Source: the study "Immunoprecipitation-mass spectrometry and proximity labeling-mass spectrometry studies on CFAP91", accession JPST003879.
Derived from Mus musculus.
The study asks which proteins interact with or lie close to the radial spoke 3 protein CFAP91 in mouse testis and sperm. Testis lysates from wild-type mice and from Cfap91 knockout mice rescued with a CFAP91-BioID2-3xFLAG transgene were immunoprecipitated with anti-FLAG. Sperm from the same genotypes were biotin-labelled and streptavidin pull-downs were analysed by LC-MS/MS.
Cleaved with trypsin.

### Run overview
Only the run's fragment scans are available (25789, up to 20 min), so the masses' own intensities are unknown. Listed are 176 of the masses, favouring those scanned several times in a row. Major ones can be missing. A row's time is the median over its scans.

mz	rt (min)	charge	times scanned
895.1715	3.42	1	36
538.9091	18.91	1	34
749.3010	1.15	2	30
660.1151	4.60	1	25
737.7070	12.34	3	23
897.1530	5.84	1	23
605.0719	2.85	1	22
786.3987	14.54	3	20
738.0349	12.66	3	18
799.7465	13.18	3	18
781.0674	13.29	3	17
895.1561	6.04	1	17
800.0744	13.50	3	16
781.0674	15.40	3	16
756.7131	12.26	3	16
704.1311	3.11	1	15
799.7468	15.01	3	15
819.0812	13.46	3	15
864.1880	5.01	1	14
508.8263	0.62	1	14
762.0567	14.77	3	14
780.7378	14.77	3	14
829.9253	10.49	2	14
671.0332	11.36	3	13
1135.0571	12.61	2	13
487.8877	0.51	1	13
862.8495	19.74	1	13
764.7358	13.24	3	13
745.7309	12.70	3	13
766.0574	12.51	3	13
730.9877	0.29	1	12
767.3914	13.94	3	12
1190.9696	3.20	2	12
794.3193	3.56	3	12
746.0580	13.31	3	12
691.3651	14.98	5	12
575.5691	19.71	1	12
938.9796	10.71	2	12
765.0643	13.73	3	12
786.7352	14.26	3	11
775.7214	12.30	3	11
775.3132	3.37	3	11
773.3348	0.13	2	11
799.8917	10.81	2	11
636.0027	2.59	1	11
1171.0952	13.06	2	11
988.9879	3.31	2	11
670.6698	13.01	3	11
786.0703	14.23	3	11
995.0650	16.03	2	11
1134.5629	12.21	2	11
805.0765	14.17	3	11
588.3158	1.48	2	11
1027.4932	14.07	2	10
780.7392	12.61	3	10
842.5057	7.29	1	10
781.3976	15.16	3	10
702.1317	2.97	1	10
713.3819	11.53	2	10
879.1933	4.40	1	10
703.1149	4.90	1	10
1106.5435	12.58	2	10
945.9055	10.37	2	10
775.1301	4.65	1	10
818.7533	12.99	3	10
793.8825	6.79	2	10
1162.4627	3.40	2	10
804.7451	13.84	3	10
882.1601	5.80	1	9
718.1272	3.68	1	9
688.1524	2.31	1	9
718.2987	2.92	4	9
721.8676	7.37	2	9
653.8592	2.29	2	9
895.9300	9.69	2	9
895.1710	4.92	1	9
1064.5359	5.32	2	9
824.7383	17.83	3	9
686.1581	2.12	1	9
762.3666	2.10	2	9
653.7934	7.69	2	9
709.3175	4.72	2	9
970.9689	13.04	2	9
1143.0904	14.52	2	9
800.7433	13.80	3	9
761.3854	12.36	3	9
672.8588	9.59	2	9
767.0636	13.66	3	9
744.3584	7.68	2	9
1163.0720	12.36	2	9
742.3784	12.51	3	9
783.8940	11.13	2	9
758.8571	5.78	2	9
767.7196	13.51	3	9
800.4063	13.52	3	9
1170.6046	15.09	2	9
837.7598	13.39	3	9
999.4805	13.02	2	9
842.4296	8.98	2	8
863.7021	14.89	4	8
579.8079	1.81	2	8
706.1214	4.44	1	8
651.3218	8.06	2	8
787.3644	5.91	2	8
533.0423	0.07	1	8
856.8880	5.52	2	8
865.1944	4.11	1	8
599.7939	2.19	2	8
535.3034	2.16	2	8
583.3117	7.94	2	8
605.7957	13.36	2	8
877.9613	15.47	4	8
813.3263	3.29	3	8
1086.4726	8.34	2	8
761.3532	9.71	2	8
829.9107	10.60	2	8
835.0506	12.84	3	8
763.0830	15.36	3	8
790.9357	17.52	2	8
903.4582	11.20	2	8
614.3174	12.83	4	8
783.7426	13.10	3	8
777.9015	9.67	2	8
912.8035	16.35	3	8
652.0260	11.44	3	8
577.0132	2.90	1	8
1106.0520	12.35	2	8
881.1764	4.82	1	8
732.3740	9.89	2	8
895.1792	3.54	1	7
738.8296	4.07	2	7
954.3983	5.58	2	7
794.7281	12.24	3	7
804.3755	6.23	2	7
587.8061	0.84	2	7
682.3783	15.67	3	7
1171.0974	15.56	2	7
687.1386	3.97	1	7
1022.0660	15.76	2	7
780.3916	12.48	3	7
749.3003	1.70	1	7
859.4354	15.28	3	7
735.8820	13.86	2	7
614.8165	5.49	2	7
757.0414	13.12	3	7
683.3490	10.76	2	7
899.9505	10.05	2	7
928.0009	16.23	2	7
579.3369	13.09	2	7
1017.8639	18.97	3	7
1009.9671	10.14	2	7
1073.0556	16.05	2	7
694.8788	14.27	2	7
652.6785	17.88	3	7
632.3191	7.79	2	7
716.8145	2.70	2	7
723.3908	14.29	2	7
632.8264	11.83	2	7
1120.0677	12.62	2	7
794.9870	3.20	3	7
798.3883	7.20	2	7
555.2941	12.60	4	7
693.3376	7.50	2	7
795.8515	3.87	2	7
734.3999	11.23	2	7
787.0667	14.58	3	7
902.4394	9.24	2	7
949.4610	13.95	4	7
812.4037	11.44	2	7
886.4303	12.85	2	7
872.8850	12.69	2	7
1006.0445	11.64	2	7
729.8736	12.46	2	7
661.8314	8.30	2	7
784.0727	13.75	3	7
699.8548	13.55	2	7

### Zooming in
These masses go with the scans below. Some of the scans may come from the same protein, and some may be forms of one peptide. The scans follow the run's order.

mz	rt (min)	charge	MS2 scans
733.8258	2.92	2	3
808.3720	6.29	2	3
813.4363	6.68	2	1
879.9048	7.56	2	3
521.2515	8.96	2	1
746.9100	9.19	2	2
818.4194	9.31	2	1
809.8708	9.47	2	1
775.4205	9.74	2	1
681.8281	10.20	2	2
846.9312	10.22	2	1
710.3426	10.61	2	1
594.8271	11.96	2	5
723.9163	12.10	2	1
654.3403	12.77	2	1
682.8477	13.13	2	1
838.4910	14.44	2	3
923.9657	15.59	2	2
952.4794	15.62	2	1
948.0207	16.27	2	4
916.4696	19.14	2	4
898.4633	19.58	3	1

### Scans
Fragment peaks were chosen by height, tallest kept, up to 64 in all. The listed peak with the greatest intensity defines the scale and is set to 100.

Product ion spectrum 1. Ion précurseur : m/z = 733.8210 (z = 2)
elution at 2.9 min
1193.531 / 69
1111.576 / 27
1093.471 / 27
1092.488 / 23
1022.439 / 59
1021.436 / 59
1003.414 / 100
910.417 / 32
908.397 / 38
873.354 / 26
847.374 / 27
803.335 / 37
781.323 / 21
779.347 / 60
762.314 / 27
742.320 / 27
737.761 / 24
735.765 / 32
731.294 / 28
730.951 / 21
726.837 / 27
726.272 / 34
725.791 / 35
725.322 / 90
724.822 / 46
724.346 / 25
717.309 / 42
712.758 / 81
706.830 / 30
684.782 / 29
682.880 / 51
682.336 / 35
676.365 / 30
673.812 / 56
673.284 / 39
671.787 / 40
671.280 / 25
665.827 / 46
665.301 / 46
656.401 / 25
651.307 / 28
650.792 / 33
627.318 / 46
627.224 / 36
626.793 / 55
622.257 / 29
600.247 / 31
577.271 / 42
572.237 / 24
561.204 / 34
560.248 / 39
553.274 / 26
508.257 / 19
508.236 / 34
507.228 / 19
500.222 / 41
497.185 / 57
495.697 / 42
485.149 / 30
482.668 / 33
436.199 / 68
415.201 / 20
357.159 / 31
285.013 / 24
Labelled peaks: 436.199 is y3 +TC[Carbamidomethyl]R | 507.228 is y4 +A | 665.301 is y6 +SA | 779.347 is y7 +N | 1021.436 is y9 +NQ | 1092.488 is y10 +A | 1193.531 is y11 +T | 560.248 is b5 | 762.314 is y7-NH3 | 357.159 is b3-H2O | 671.280 is b6-NH3 | 724.822 is prec-H2O^2 | 725.322 is prec-NH3^2 | 1022.439 is y9 isotope
Proposed sequence: C[Carbamidomethyl]LTANQNSAATC[Carbamidomethyl]R
Match confidence: 0.99
Source protein: Probable helicase senataxin (Setx, A2AKX3)

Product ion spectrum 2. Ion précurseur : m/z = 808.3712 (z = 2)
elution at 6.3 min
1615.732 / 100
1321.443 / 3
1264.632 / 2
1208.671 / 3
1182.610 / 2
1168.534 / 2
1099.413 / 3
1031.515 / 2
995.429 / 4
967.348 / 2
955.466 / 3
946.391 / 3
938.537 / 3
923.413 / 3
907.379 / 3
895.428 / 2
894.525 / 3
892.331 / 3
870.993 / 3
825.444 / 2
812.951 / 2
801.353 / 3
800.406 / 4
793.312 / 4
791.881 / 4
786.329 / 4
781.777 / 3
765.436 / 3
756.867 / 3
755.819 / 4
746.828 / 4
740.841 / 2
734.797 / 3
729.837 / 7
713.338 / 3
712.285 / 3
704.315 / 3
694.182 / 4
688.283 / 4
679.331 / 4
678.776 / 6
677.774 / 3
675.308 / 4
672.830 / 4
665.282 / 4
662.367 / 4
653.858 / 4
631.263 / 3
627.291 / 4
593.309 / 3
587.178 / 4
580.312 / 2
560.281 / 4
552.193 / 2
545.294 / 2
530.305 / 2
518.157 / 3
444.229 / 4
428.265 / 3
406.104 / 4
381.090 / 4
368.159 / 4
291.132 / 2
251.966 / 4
Labelled peaks: 825.444 is y7 | 938.537 is y8 +I | 1182.610 is y10 +ED | 892.331 is b8 | 678.776 is b12^2 | 1615.732 is prec
Proposed sequence: SADC[Carbamidomethyl]EDITNHNVLK
Match confidence: 0.90
Source protein: Zona pellucida-binding protein 2 (Zpbp2, Q6X786)

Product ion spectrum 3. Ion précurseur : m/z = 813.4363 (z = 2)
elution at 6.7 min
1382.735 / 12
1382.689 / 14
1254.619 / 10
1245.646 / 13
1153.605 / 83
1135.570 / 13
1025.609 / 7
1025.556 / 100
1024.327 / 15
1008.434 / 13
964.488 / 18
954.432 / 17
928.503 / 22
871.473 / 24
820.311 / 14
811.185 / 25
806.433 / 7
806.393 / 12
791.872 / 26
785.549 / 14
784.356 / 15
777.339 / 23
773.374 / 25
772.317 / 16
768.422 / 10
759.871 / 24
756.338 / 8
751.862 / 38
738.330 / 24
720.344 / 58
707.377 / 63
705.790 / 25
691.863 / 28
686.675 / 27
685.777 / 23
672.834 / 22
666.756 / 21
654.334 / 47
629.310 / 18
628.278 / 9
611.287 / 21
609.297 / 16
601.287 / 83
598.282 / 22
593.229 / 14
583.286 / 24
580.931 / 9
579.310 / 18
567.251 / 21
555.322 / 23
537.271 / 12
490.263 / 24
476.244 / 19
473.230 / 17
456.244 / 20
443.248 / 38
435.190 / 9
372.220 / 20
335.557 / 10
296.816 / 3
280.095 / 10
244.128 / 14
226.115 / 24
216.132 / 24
Labelled peaks: 372.220 is y3 +PQK | 443.248 is y4 +A | 871.473 is y8 | 928.503 is y9 +G | 1025.556 is y10 +P | 1153.605 is y11 +Q | 1382.735 is y13 +TQ | 691.863 is y13^2 | 244.128 is b2 +[Carbamidomethyl]-SV | 473.230 is b4 +TQ | 601.287 is b5 +Q | 1254.619 is b12 | 456.244 is y9-NH3^2 | 226.115 is b2-H2O | 583.286 is b5-H2O | 738.330 is b7-NH3 | 216.132 is a2
Proposed sequence: [Carbamidomethyl]-SVTQQPGSEVIAPQK
Match confidence: 0.35
Source protein: Valine--tRNA ligase (Vars1, Q9Z1Q9), if the peptide is right

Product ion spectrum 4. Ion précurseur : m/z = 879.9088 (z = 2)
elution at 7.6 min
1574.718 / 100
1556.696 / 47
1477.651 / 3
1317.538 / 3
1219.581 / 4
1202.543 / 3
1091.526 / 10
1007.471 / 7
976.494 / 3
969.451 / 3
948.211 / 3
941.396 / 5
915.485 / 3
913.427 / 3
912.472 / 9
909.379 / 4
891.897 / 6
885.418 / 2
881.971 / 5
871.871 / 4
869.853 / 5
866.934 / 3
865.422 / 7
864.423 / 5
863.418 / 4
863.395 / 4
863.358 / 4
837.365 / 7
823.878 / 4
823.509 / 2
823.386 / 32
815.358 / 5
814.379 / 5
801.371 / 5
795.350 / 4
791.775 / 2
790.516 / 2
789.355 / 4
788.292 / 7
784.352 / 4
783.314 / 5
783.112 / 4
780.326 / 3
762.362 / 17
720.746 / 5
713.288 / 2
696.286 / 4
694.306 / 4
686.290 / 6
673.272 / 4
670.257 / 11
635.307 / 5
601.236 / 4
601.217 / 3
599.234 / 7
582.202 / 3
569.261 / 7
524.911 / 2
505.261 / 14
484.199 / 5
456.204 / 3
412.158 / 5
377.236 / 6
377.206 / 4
Labelled peaks: 377.206 is y3 +TEK | 505.261 is y4 +Q | 762.362 is y6 +QE | 863.418 is y7 +T | 976.494 is y8 +L | 1091.526 is y9 +D | 1219.581 is y10 +Q | 1477.651 is y12 +EE | 1574.718 is y13 +P | 823.386 is y14^2 +A | 783.314 is b7 | 1202.543 is y10-NH3 | 1556.696 is y13-H2O | 814.379 is y14-H2O^2 | 599.234 is internal PEEQD
Proposed sequence: [Acetyl]-AAPEEQDLTQEQTEK
Match confidence: 0.99
Source protein: FAS-associated factor 2 (Faf2, Q3TDN2)

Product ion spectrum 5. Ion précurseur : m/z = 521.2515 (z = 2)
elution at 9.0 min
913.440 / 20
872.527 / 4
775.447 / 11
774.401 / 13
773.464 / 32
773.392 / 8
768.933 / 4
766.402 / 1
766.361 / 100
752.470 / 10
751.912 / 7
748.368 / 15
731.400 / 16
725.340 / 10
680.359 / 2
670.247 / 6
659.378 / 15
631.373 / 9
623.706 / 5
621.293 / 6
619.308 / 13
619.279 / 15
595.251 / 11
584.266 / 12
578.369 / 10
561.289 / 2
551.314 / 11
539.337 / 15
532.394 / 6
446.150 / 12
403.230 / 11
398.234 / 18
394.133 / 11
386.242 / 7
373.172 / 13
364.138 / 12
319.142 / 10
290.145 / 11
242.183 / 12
Labelled peaks: 913.440 is y7 | 619.279 is b5 | 766.361 is b6 +F | 621.293 is y5-NH3 | 748.368 is y6-H2O
Proposed sequence: QFQSQFEK
Match confidence: 0.90
Source protein: Phosphatidylinositol 4-kinase type 2-beta (Pi4k2b, Q8CBQ5)

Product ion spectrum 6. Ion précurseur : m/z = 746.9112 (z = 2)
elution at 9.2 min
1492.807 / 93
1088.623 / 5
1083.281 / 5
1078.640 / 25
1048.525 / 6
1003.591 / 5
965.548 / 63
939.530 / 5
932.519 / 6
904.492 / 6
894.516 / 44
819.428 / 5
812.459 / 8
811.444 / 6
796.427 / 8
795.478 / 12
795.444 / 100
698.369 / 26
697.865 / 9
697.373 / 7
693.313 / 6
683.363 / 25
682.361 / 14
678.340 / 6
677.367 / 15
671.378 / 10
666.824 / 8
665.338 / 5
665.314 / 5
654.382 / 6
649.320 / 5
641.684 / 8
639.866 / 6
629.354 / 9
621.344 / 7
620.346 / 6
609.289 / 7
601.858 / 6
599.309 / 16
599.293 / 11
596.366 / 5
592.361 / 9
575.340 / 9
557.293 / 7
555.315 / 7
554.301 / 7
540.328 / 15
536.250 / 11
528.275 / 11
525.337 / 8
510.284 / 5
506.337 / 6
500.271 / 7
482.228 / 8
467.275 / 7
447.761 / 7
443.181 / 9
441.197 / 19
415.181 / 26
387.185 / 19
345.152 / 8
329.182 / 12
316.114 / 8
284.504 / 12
Labelled peaks: 554.301 is y5 | 682.361 is y6 +Q | 795.444 is y7 +L | 894.516 is y8 +V | 447.761 is y8^2 | 965.548 is y9 +A | 1078.640 is y10 +I | 575.340 is y11^2 +A | 639.866 is y12^2 +E | 697.373 is y13^2 +D | 415.181 is b4 | 528.275 is b5 +I | 599.309 is b6 +A | 698.369 is b7 +V | 811.444 is b8 +L | 939.530 is b9 +Q | 329.182 is y3-NH3 | 665.338 is y6-NH3 | 387.185 is a4 | 500.271 is a5 | 1492.807 is prec | 316.114 is internal DEA
Proposed sequence: VDEAIAVLQAHQAK
Match confidence: 0.99
Source protein: a variant or close relative of Polyadenylate-binding protein 1 (Pabpc1, P29341)

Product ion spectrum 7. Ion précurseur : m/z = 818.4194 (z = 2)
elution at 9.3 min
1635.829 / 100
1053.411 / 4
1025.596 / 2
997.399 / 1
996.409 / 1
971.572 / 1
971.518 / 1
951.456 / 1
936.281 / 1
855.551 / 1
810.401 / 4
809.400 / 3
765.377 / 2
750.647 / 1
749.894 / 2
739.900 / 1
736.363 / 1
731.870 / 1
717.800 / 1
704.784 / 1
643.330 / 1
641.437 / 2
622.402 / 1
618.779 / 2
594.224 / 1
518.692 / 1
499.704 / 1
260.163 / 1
Labelled peaks: 1025.596 is y10 | 749.894 is y14^2 | 996.409 is b9 | 1053.411 is b10 +G | 594.224 is b5-NH3 | 518.692 is b10-NH3^2 | 736.363 is b14-H2O^2 | 809.400 is prec-H2O^2 | 1635.829 is prec
Proposed sequence: HNEETGDNVGPLIIK
Match confidence: 0.90
Source protein: CDGSH iron-sulfur domain-containing protein 1 (Cisd1, Q91WS0)

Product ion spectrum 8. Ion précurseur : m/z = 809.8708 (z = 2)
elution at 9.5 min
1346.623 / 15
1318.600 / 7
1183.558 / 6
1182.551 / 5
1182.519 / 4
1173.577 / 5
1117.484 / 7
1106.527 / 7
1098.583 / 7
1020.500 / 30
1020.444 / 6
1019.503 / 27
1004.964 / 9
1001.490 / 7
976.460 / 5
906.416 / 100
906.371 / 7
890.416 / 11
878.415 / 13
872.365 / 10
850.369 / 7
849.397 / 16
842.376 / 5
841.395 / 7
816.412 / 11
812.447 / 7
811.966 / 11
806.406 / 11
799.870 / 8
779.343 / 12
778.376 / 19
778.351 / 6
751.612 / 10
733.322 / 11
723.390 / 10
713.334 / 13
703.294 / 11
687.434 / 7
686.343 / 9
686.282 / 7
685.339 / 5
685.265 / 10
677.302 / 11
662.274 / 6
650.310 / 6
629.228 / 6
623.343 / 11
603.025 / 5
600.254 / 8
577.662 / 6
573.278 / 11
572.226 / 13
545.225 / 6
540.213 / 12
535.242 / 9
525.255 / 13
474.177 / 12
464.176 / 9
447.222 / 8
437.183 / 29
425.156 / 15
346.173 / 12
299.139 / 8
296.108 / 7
Labelled peaks: 677.302 is y6 | 778.351 is y7 +T | 849.397 is y8 +A | 906.416 is y9 +G | 1019.503 is y10 +I | 1182.551 is y11 +Y | 437.183 is b3 +LC[Carbamidomethyl]Y | 600.254 is b4 +Y | 713.334 is b5 +I | 841.395 is b7 +GA | 1001.490 is y10-H2O | 685.339 is a5 | 1020.500 is y10 isotope | 1183.558 is y11 isotope
Proposed sequence: LC[Carbamidomethyl]YYIGATD[Carbamidomethyl]DAATK
Match confidence: 0.20
Not ruled out: LC[Carbamidomethyl]YYIGATDD[Carbamidomethyl]AATK, probability 0.20
Source protein: Mesencephalic astrocyte-derived neurotrophic factor (Manf, Q9CXI5), if the peptide is right

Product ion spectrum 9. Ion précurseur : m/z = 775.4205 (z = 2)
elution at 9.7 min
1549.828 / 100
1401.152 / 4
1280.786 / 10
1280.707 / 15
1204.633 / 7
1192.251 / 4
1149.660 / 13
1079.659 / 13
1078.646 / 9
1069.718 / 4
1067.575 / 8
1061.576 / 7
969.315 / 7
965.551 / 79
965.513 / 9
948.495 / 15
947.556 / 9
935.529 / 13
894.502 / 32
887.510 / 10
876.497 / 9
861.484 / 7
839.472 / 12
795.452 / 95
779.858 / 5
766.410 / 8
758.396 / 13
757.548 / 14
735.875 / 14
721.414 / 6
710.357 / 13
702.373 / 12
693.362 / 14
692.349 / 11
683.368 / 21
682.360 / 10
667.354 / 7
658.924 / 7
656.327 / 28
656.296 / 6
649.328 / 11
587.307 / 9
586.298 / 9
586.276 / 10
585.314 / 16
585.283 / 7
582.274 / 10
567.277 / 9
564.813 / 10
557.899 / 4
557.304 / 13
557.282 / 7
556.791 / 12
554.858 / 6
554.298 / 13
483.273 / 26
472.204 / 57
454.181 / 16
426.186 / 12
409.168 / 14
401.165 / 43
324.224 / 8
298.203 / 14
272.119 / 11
Against scan 6, this peptide measures about 57.02 Da heavier. Recurring here: scan 6's y5, y6, y7, y8, y9 and y10. Shifted by that mass: that scan's b4 to 472.204, b5 to 585.283, b6 to 656.327.
Labelled peaks: 483.273 is y4 | 554.298 is y5 +A | 682.360 is y6 +Q | 795.452 is y7 +L | 894.502 is y8 +V | 965.551 is y9 +A | 1078.646 is y10 +I | 1149.660 is y11 +A | 401.165 is b3 +[Carbamidomethyl]-VDE | 472.204 is b4 +A | 585.283 is b5 +I | 656.327 is b6 +A | 1067.575 is b10 | 1204.633 is b11 +H | 702.373 is b13^2 +QA | 567.277 is b5-H2O | 693.362 is b13-H2O^2 | 766.410 is prec-H2O^2 | 1549.828 is prec
Proposed sequence: [Carbamidomethyl]-VDEAIAVLQAHQAK
Match confidence: 0.70
Source protein: a variant or close relative of Polyadenylate-binding protein 1 (Pabpc1, P29341), if the peptide is right

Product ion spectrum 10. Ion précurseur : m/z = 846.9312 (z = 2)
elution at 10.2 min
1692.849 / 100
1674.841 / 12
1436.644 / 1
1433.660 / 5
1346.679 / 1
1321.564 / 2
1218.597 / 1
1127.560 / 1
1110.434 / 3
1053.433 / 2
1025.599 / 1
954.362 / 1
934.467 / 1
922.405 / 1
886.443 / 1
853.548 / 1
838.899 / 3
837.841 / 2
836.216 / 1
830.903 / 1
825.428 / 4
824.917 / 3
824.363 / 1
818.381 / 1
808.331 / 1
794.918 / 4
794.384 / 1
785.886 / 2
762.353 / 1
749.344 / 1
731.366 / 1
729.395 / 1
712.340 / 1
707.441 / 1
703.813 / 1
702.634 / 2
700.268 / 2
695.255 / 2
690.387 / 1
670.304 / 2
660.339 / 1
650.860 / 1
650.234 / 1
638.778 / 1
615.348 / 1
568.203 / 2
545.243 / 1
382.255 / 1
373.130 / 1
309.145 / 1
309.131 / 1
Labelled peaks: 853.548 is y8 | 1025.599 is y10 +GD | 309.131 is b2 +[Carbamidomethyl]-HN | 954.362 is b8 | 1053.433 is b9 +V | 1110.434 is b10 +G | 1433.660 is b13 +PLI | 1692.849 is prec
Proposed sequence: [Carbamidomethyl]-HNEETGDNVGPLIIK
Match confidence: 0.25
Not ruled out: H[Carbamidomethyl]NEETGDNVGPLIIK, probability 0.10
Source protein: CDGSH iron-sulfur domain-containing protein 1 (Cisd1, Q91WS0), if the peptide is right

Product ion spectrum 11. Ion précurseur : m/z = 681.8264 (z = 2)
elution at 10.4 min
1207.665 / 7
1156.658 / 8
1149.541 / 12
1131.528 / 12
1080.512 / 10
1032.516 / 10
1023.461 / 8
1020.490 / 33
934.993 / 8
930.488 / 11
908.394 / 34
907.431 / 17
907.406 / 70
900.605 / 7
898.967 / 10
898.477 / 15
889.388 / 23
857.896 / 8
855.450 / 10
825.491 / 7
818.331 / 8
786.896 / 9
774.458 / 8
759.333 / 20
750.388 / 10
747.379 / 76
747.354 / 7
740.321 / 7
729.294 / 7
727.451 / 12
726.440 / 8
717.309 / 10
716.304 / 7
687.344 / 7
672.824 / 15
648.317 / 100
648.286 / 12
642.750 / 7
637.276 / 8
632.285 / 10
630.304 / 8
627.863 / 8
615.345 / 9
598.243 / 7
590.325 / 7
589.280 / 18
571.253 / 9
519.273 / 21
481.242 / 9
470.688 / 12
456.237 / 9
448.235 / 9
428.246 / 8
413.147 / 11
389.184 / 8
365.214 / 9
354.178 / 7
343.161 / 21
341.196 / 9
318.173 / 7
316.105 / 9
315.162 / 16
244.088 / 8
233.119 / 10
Labelled peaks: 448.235 is y3 +LC[Carbamidomethyl]R | 519.273 is y4 +A | 648.317 is y5 +E | 747.379 is y6 +V | 907.406 is y7 +C[Carbamidomethyl] | 1020.490 is y8 +L | 1149.541 is y9 +E | 632.285 is y10^2 +N | 343.161 is b3 +VNE | 456.237 is b4 +L | 630.304 is y5-H2O | 889.388 is y7-H2O | 1131.528 is y9-H2O | 315.162 is a3 | 672.824 is prec-H2O^2
Proposed sequence: VNELC[Carbamidomethyl]VEALC[Carbamidomethyl]R
Match confidence: 0.99
Source protein: Probable helicase senataxin (Setx, A2AKX3)

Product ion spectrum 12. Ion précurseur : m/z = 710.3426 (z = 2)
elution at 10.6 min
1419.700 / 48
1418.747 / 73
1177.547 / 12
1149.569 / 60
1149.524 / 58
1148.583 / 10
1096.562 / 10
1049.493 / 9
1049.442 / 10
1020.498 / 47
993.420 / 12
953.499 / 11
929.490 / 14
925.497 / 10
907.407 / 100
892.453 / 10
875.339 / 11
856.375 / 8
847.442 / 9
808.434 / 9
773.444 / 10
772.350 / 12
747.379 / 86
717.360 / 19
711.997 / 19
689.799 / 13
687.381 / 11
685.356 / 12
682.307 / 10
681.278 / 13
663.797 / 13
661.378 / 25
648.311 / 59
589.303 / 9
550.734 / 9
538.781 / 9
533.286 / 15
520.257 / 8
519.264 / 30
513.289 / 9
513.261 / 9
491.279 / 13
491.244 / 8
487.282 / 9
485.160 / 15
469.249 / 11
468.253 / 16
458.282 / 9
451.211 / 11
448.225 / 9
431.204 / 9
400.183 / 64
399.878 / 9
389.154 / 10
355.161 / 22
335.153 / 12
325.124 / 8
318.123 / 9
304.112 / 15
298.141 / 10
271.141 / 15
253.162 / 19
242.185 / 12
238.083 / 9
Compared with scan 11, the neutral mass is about 57.03 Da heavier. Recurring here: scan 11's y3, y4, y5, y6, y7, y8 and y9. Shifted by that mass: that scan's b4 to 513.261.
Labelled peaks: 335.153 is y2 +C[Carbamidomethyl]R | 448.225 is y3 +L | 519.264 is y4 +A | 648.311 is y5 +E | 747.379 is y6 +V | 907.407 is y7 +C[Carbamidomethyl] | 1020.498 is y8 +L | 1149.524 is y9 +E | 271.141 is b2 +[Carbamidomethyl]-VN | 400.183 is b3 +E | 513.261 is b4 +L | 318.123 is y2-NH3 | 431.204 is y3-NH3
Proposed sequence: [Carbamidomethyl]-VNELC[Carbamidomethyl]VEALC[Carbamidomethyl]R
Match confidence: 0.70
Source protein: Probable helicase senataxin (Setx, A2AKX3), if the peptide is right

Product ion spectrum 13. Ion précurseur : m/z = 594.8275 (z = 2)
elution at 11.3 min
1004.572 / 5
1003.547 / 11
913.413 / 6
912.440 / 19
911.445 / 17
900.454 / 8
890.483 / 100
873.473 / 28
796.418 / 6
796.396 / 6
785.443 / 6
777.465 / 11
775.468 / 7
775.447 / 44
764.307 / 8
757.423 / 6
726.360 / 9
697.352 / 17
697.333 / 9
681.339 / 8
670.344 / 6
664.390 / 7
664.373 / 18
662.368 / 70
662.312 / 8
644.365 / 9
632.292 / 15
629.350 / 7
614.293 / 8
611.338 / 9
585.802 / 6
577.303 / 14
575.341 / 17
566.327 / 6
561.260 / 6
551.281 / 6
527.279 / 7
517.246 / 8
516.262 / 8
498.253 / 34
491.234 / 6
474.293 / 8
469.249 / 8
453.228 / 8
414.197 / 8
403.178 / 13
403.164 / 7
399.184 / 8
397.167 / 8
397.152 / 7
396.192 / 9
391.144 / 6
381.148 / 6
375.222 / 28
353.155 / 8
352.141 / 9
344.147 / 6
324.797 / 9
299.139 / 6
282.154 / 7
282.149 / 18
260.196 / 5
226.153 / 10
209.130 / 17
Labelled peaks: 260.196 is y2 +LK | 375.222 is y3 +D | 474.293 is y4 +V | 575.341 is y5 +T | 662.368 is y6 +S | 775.447 is y7 +L | 890.483 is y8 +D | 414.197 is b3 +[Carbamidomethyl]-QID | 527.279 is b4 +L | 644.365 is y6-H2O | 282.149 is b2-NH3 | 396.192 is b3-H2O | 397.167 is b3-NH3 | 697.352 is b6-H2O | 796.418 is b7-H2O | 911.445 is b8-H2O | 912.440 is b8-NH3 | 403.178 is internal STVD
Proposed sequence: [Carbamidomethyl]-QIDLSTVDLK
Match confidence: 0.70
Source protein: Mesencephalic astrocyte-derived neurotrophic factor (Manf, Q9CXI5), if the peptide is right

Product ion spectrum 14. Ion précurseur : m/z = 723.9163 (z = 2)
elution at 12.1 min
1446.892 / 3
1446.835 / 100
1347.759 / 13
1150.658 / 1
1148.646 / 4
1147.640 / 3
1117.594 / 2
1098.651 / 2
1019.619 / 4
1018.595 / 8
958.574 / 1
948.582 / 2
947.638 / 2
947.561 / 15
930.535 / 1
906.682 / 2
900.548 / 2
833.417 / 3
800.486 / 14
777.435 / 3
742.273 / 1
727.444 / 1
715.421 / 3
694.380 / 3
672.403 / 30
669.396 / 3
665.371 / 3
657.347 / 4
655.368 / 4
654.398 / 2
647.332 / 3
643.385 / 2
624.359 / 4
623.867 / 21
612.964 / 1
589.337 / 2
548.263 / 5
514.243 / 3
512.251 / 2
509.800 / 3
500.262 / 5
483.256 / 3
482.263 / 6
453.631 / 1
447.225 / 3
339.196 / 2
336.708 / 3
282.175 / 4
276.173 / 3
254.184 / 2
Labelled peaks: 672.403 is y6 | 336.708 is y6^2 | 800.486 is y7 +K | 947.561 is y8 +F | 1018.595 is y9 +A | 509.800 is y9^2 | 1147.640 is y10 +E | 623.867 is y11^2 +V | 1347.759 is y12 +T | 500.262 is b5 | 647.332 is b6 +F | 1098.651 is b10 | 654.398 is y6-H2O | 655.368 is y6-NH3 | 930.535 is y8-NH3 | 665.371 is y12-H2O^2 | 282.175 is b3-H2O | 482.263 is b5-H2O | 1148.646 is y10 isotope
Proposed sequence: VTVEAFKPLLSSR
Match confidence: 0.99
Source protein: Proteasome assembly chaperone 1 (Psmg1, Q9JK23)

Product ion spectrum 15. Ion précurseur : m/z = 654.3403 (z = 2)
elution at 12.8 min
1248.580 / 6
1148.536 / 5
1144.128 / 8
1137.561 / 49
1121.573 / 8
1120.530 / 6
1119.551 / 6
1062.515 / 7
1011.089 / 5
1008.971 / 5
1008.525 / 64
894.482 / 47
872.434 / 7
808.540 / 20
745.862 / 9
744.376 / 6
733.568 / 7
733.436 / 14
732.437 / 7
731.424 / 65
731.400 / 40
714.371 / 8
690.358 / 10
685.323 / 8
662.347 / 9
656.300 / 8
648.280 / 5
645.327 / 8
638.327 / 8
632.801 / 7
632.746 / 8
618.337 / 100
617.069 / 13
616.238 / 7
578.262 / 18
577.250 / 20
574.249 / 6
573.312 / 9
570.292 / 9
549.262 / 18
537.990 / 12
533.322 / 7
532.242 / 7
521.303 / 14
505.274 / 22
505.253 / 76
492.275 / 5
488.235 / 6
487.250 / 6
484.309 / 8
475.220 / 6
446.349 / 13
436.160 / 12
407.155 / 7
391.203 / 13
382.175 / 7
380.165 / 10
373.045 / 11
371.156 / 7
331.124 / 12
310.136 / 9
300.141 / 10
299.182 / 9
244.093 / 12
Labelled peaks: 505.253 is y4 | 618.337 is y5 +I | 731.424 is y6 +L | 894.482 is y7 +Y | 1008.525 is y8 +N | 1137.561 is y9 +E | 577.250 is b5 | 690.358 is b6 +L | 1062.515 is b9 +IQM | 488.235 is y4-NH3 | 1119.551 is y9-H2O | 1120.530 is y9-NH3 | 549.262 is a5 | 662.347 is a6 | 645.327 is prec-H2O^2 | 244.093 is internal EN | 407.155 is internal ENY
Proposed sequence: AVENYLIQMAR
Match confidence: 0.99
Source protein: Programmed cell death protein 5 (Pdcd5, P56812)

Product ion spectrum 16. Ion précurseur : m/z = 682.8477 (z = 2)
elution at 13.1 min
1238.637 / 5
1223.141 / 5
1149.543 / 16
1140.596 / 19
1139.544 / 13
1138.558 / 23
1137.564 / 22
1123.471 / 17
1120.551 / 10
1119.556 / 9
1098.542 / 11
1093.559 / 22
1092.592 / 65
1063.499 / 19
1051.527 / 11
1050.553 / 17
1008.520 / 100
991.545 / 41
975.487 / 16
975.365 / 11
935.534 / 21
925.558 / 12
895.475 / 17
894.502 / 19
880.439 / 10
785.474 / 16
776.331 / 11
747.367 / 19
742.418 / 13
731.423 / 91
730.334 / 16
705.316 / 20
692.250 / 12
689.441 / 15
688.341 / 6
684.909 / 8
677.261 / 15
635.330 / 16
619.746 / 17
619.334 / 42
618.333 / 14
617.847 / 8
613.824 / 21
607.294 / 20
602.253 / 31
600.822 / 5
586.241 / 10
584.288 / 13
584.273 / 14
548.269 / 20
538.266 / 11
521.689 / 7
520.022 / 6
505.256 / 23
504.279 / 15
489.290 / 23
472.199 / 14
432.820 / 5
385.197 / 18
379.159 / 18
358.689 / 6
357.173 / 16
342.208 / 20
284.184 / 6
Compared with scan 15, this peptide measures about 57.01 Da heavier. Recurring here: scan 15's y4, y5, y6, y7, y8 and y9. Moved by the same mass: scan 15's b6 to 747.367.
Labelled peaks: 505.256 is y4 | 618.333 is y5 +I | 731.423 is y6 +L | 894.502 is y7 +Y | 1008.520 is y8 +N | 1137.564 is y9 +E | 357.173 is b3 +[Carbamidomethyl]-AVE | 747.367 is b6 +NYL | 1119.556 is b9 +IQM | 1120.551 is y9-NH3 | 730.334 is b6-NH3 | 504.279 is internal NYLI | 1138.558 is y9 isotope
Proposed sequence: [Carbamidomethyl]-AVENYLIQMAR
Match confidence: 0.70
Source protein: Programmed cell death protein 5 (Pdcd5, P56812), if the peptide is right

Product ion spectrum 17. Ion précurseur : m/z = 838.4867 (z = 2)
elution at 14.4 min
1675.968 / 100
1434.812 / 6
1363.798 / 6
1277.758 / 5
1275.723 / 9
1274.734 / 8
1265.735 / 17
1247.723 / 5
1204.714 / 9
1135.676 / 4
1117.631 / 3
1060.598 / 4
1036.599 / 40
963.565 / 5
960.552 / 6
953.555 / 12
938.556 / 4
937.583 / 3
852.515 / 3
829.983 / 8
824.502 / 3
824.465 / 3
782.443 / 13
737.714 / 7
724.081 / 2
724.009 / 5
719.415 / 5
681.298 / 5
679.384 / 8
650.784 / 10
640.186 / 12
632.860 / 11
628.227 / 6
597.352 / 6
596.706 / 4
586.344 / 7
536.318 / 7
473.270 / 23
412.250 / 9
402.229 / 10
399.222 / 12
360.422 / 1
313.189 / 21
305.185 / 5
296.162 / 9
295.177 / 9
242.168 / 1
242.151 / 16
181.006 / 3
Labelled peaks: 305.185 is y3 +GTK | 402.229 is y4 +P | 473.270 is y5 +A | 586.344 is y6 +L | 824.465 is y8 +TH | 1036.599 is y10 +VI | 1135.676 is y11 +V | 632.860 is y12^2 +E | 1363.798 is y13 +V | 1434.812 is y14 +A | 242.151 is b2 +LQ | 313.189 is b3 +A | 412.250 is b4 +V | 852.515 is b8 | 953.555 is b9 +T | 1274.734 is b12 +HLA | 1247.723 is y12-NH3 | 295.177 is b3-H2O | 296.162 is b3-NH3 | 829.983 is prec-NH3^2 | 1675.968 is prec | 399.222 is internal AVEV
Proposed sequence: LQAVEVVITHLAPGTK
Match confidence: 0.99
Source protein: Calcium-regulated heat stable protein 1 (Carhsp1, Q9CR86)

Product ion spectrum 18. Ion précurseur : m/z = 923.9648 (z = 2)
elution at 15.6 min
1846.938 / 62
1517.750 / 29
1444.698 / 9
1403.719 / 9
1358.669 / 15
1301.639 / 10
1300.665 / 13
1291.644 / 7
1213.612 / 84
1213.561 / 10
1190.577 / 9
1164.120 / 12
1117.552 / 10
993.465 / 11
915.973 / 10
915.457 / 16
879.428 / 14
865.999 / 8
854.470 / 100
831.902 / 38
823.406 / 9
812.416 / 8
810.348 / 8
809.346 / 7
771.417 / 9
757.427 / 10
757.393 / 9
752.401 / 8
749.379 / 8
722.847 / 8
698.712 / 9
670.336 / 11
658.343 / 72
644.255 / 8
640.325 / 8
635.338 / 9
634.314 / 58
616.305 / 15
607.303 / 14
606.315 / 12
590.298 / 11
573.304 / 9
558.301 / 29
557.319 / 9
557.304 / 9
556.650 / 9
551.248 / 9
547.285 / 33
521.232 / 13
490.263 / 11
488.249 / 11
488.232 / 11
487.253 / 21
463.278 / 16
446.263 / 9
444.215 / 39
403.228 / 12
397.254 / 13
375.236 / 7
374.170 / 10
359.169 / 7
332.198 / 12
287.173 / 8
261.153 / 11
Labelled peaks: 444.215 is y4 | 557.304 is y5 +L | 658.343 is y6 +T | 757.427 is y7 +V | 854.470 is y8 +P | 1213.612 is y11 +PFD | 607.303 is y11^2 | 1300.665 is y12 +S | 1444.698 is y14 +SG | 722.847 is y14^2 | 831.902 is y16^2 +FA | 332.198 is b3 +AIF | 403.228 is b4 +A | 490.263 is b5 +S | 547.285 is b6 +G | 634.314 is b7 +S | 993.465 is b10 +PFD | 1403.719 is b14 | 640.325 is y6-H2O | 670.336 is y13-H2O^2 | 749.379 is y15-H2O^2 | 823.406 is y16-NH3^2 | 879.428 is y17-H2O^2 | 616.305 is b7-H2O | 375.236 is a4 | 915.457 is prec-NH3^2
Proposed sequence: AIFASGSPFDPVTLPDGR
Match confidence: 0.99
Source protein: NADP-dependent malic enzyme (Me1, P06801)

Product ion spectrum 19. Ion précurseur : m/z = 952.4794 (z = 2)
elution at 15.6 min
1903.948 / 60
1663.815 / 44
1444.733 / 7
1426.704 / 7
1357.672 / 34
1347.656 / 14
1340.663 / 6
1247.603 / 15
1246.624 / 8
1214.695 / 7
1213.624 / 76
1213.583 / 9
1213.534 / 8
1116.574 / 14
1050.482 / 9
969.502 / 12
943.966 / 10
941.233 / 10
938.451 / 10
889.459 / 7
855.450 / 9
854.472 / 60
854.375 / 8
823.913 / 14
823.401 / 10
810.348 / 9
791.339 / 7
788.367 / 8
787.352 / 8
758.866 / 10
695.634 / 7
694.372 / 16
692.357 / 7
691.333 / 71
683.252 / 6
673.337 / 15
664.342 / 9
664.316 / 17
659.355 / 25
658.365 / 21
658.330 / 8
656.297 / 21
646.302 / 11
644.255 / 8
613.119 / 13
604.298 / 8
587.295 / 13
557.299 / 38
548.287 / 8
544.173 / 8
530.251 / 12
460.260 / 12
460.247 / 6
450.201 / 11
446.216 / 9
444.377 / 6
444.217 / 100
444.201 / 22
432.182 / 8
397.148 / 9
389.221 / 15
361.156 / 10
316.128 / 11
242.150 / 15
Against scan 18, the neutral mass is about 57.03 Da heavier. Shared peaks include scan 18's y4, y5, y8 and y11. Moved by the same mass: that scan's b3 to 389.221, b4 to 460.260, b7 to 691.333, b10 to 1050.482, y12 to 1357.672 (y13 here).
Labelled peaks: 444.217 is y4 | 557.299 is y5 +L | 658.365 is y6 +T | 854.472 is y8 +PV | 969.502 is y9 +D | 1116.574 is y10 +F | 1213.624 is y11 +P | 1357.672 is y13 +GS | 1444.733 is y14 +S | 242.150 is b2 +[Carbamidomethyl]-AI | 389.221 is b3 +F | 460.260 is b4 +A | 604.298 is b6 +SG | 691.333 is b7 +S | 1050.482 is b10 +PFD | 1246.624 is b12 +PV | 1347.656 is b13 +T | 1340.663 is y13-NH3 | 1426.704 is y14-H2O | 823.401 is y16-NH3^2 | 673.337 is b7-H2O | 943.966 is prec-NH3^2 | 1903.948 is prec
Proposed sequence: [Carbamidomethyl]-AIFASGSPFDPVTLPDGR
Match confidence: 0.70
Source protein: NADP-dependent malic enzyme (Me1, P06801), if the peptide is right

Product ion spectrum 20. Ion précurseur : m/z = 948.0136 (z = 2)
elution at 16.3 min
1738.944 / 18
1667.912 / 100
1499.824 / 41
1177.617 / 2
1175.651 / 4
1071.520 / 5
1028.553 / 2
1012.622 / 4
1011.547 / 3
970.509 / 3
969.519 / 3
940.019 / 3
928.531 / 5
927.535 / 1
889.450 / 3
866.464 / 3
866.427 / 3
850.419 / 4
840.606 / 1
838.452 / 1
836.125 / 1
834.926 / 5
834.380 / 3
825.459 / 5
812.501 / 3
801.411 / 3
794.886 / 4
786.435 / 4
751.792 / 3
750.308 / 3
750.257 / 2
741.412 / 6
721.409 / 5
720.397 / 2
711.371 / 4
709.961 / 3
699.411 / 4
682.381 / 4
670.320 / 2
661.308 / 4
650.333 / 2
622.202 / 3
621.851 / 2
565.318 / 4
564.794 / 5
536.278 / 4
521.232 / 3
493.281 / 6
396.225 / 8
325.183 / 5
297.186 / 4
Labelled peaks: 699.411 is y6 | 812.501 is y7 +I | 927.535 is y8 +D | 1175.651 is y10 +FT | 1499.824 is y14 | 1667.912 is y16 +PA | 1738.944 is y17 +A | 325.183 is b3 +[Carbamidomethyl]-VAP | 396.225 is b4 +A | 493.281 is b5 +P | 720.397 is b8 +AGV | 682.381 is y6-NH3 | 1011.547 is y9-NH3 | 741.412 is y14-H2O^2 | 825.459 is y16-H2O^2
Proposed sequence: [Carbamidomethyl]-VAPAPAGVFTDIPISNIR
Match confidence: 0.90
Source protein: Dihydrolipoyllysine-residue acetyltransferase component of pyruvate dehydrogenase complex, mitochondrial (Dlat, Q8BMF4)

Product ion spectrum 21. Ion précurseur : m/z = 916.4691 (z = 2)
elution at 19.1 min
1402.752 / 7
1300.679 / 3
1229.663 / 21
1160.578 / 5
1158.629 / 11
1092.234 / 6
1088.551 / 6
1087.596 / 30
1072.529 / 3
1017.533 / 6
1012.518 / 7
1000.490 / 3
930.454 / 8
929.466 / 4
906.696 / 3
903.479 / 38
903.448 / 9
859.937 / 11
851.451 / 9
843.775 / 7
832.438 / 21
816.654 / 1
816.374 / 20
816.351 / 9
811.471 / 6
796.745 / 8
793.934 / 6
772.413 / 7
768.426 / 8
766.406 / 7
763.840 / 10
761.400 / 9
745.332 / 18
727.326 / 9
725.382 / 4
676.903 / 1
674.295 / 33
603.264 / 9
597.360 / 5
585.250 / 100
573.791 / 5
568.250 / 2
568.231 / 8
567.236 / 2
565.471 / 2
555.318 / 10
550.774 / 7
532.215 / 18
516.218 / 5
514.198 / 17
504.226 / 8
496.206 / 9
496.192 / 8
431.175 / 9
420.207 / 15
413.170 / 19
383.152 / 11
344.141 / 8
Labelled peaks: 420.207 is y4 | 761.400 is y7 +ELV | 832.438 is y8 +A | 903.479 is y9 +A | 1087.596 is y11 +AI | 1158.629 is y12 +A | 1229.663 is y13 +A | 859.937 is y18^2 | 344.141 is b3 +[Acetyl]-ATE | 431.175 is b4 +S | 532.215 is b5 +T | 603.264 is b6 +A | 674.295 is b7 +A | 745.332 is b8 +A | 816.374 is b9 +A | 929.466 is b10 +I | 1000.490 is b11 +A | 413.170 is b4-H2O | 585.250 is b6-H2O | 727.326 is b8-H2O | 504.226 is a5
Proposed sequence: [Acetyl]-ATESTAAAAIAAELVSADK
Match confidence: 0.99
Source protein: Nuclear autoantigenic sperm protein (Nasp, Q99MD9)

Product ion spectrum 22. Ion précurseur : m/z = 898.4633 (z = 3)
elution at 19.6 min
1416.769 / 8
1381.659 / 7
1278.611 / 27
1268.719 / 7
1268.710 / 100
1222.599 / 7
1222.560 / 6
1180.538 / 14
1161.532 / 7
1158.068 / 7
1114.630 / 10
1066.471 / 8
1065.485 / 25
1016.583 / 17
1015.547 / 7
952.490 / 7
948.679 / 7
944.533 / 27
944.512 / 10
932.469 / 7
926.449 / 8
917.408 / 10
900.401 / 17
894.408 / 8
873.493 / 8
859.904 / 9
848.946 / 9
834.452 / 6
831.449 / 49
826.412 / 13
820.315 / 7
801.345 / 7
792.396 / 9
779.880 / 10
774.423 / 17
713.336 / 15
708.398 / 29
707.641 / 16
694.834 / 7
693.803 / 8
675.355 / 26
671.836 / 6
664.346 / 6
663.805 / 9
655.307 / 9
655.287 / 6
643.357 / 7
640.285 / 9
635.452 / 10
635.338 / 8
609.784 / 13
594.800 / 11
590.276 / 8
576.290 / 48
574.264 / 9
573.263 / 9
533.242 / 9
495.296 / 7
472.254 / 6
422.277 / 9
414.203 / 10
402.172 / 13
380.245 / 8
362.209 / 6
Labelled peaks: 576.290 is y5 | 675.355 is y6 +V | 774.423 is y7 +V | 831.449 is y8 +G | 944.533 is y9 +L | 1114.630 is y11 +VA | 1268.710 is y13 +PG | 708.398 is y14^2 +F | 362.209 is b3 +TLF | 1278.611 is b12 | 1158.068 is y23-NH3^2 | 1161.532 is b11-H2O
Proposed sequence: TLFPGQGNNSYVFPGVALGVVAC[Carbamidomethyl]GLR
Match confidence: 0.90
Source protein: NADP-dependent malic enzyme (Me1, P06801)

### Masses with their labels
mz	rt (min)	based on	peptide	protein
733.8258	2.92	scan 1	C[Carbamidomethyl]LTANQNSAATC[Carbamidomethyl]R	Setx
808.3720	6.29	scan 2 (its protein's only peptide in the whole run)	SADC[Carbamidomethyl]EDITNHNVLK	Zpbp2 (rests on one peptide)
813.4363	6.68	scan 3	[Carbamidomethyl]-SVTQQPGSEVIAPQK (only a guess)	Vars1, if the peptide is right
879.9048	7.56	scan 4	[Acetyl]-AAPEEQDLTQEQTEK	Faf2
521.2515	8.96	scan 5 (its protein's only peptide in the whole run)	QFQSQFEK	Pi4k2b (rests on one peptide)
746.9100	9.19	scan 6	VDEAIAVLQAHQAK	a variant or close relative of Pabpc1
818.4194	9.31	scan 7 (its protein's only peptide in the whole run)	HNEETGDNVGPLIIK	Cisd1 (rests on one peptide)
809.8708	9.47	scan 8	LC[Carbamidomethyl]YYIGATD[Carbamidomethyl]DAATK (only a guess)	Manf, if the peptide is right
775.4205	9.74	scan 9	[Carbamidomethyl]-VDEAIAVLQAHQAK (uncertain)	a variant or close relative of Pabpc1, if the peptide is right
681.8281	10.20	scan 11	VNELC[Carbamidomethyl]VEALC[Carbamidomethyl]R	Setx
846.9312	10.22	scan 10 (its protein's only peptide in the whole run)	[Carbamidomethyl]-HNEETGDNVGPLIIK (only a guess)	Cisd1, if the peptide is right (rests on one peptide)
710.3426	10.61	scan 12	[Carbamidomethyl]-VNELC[Carbamidomethyl]VEALC[Carbamidomethyl]R (uncertain)	Setx, if the peptide is right
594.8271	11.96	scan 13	[Carbamidomethyl]-QIDLSTVDLK (uncertain)	Manf, if the peptide is right
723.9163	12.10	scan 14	VTVEAFKPLLSSR	Psmg1
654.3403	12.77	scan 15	AVENYLIQMAR	Pdcd5
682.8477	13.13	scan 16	[Carbamidomethyl]-AVENYLIQMAR (uncertain)	Pdcd5, if the peptide is right
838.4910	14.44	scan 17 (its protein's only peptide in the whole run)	LQAVEVVITHLAPGTK	Carhsp1 (rests on one peptide)
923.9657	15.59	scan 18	AIFASGSPFDPVTLPDGR	Me1
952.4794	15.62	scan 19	[Carbamidomethyl]-AIFASGSPFDPVTLPDGR (uncertain)	Me1, if the peptide is right
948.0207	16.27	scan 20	[Carbamidomethyl]-VAPAPAGVFTDIPISNIR	Dlat
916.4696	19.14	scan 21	[Acetyl]-ATESTAAAAIAAELVSADK	Nasp
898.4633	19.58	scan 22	TLFPGQGNNSYVFPGVALGVVAC[Carbamidomethyl]GLR	Me1

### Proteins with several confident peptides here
- Scans 1 and 11: 2 peptides of Probable helicase senataxin (Setx, A2AKX3). These scans cover residues 129-139 and 983-995 of its 2646 residues. Scan 12 may belong here too.
- Scans 18 and 22: 2 peptides of NADP-dependent malic enzyme (Me1, P06801). These scans cover residues 428-471 of its 572 residues. Scan 19 may belong here too.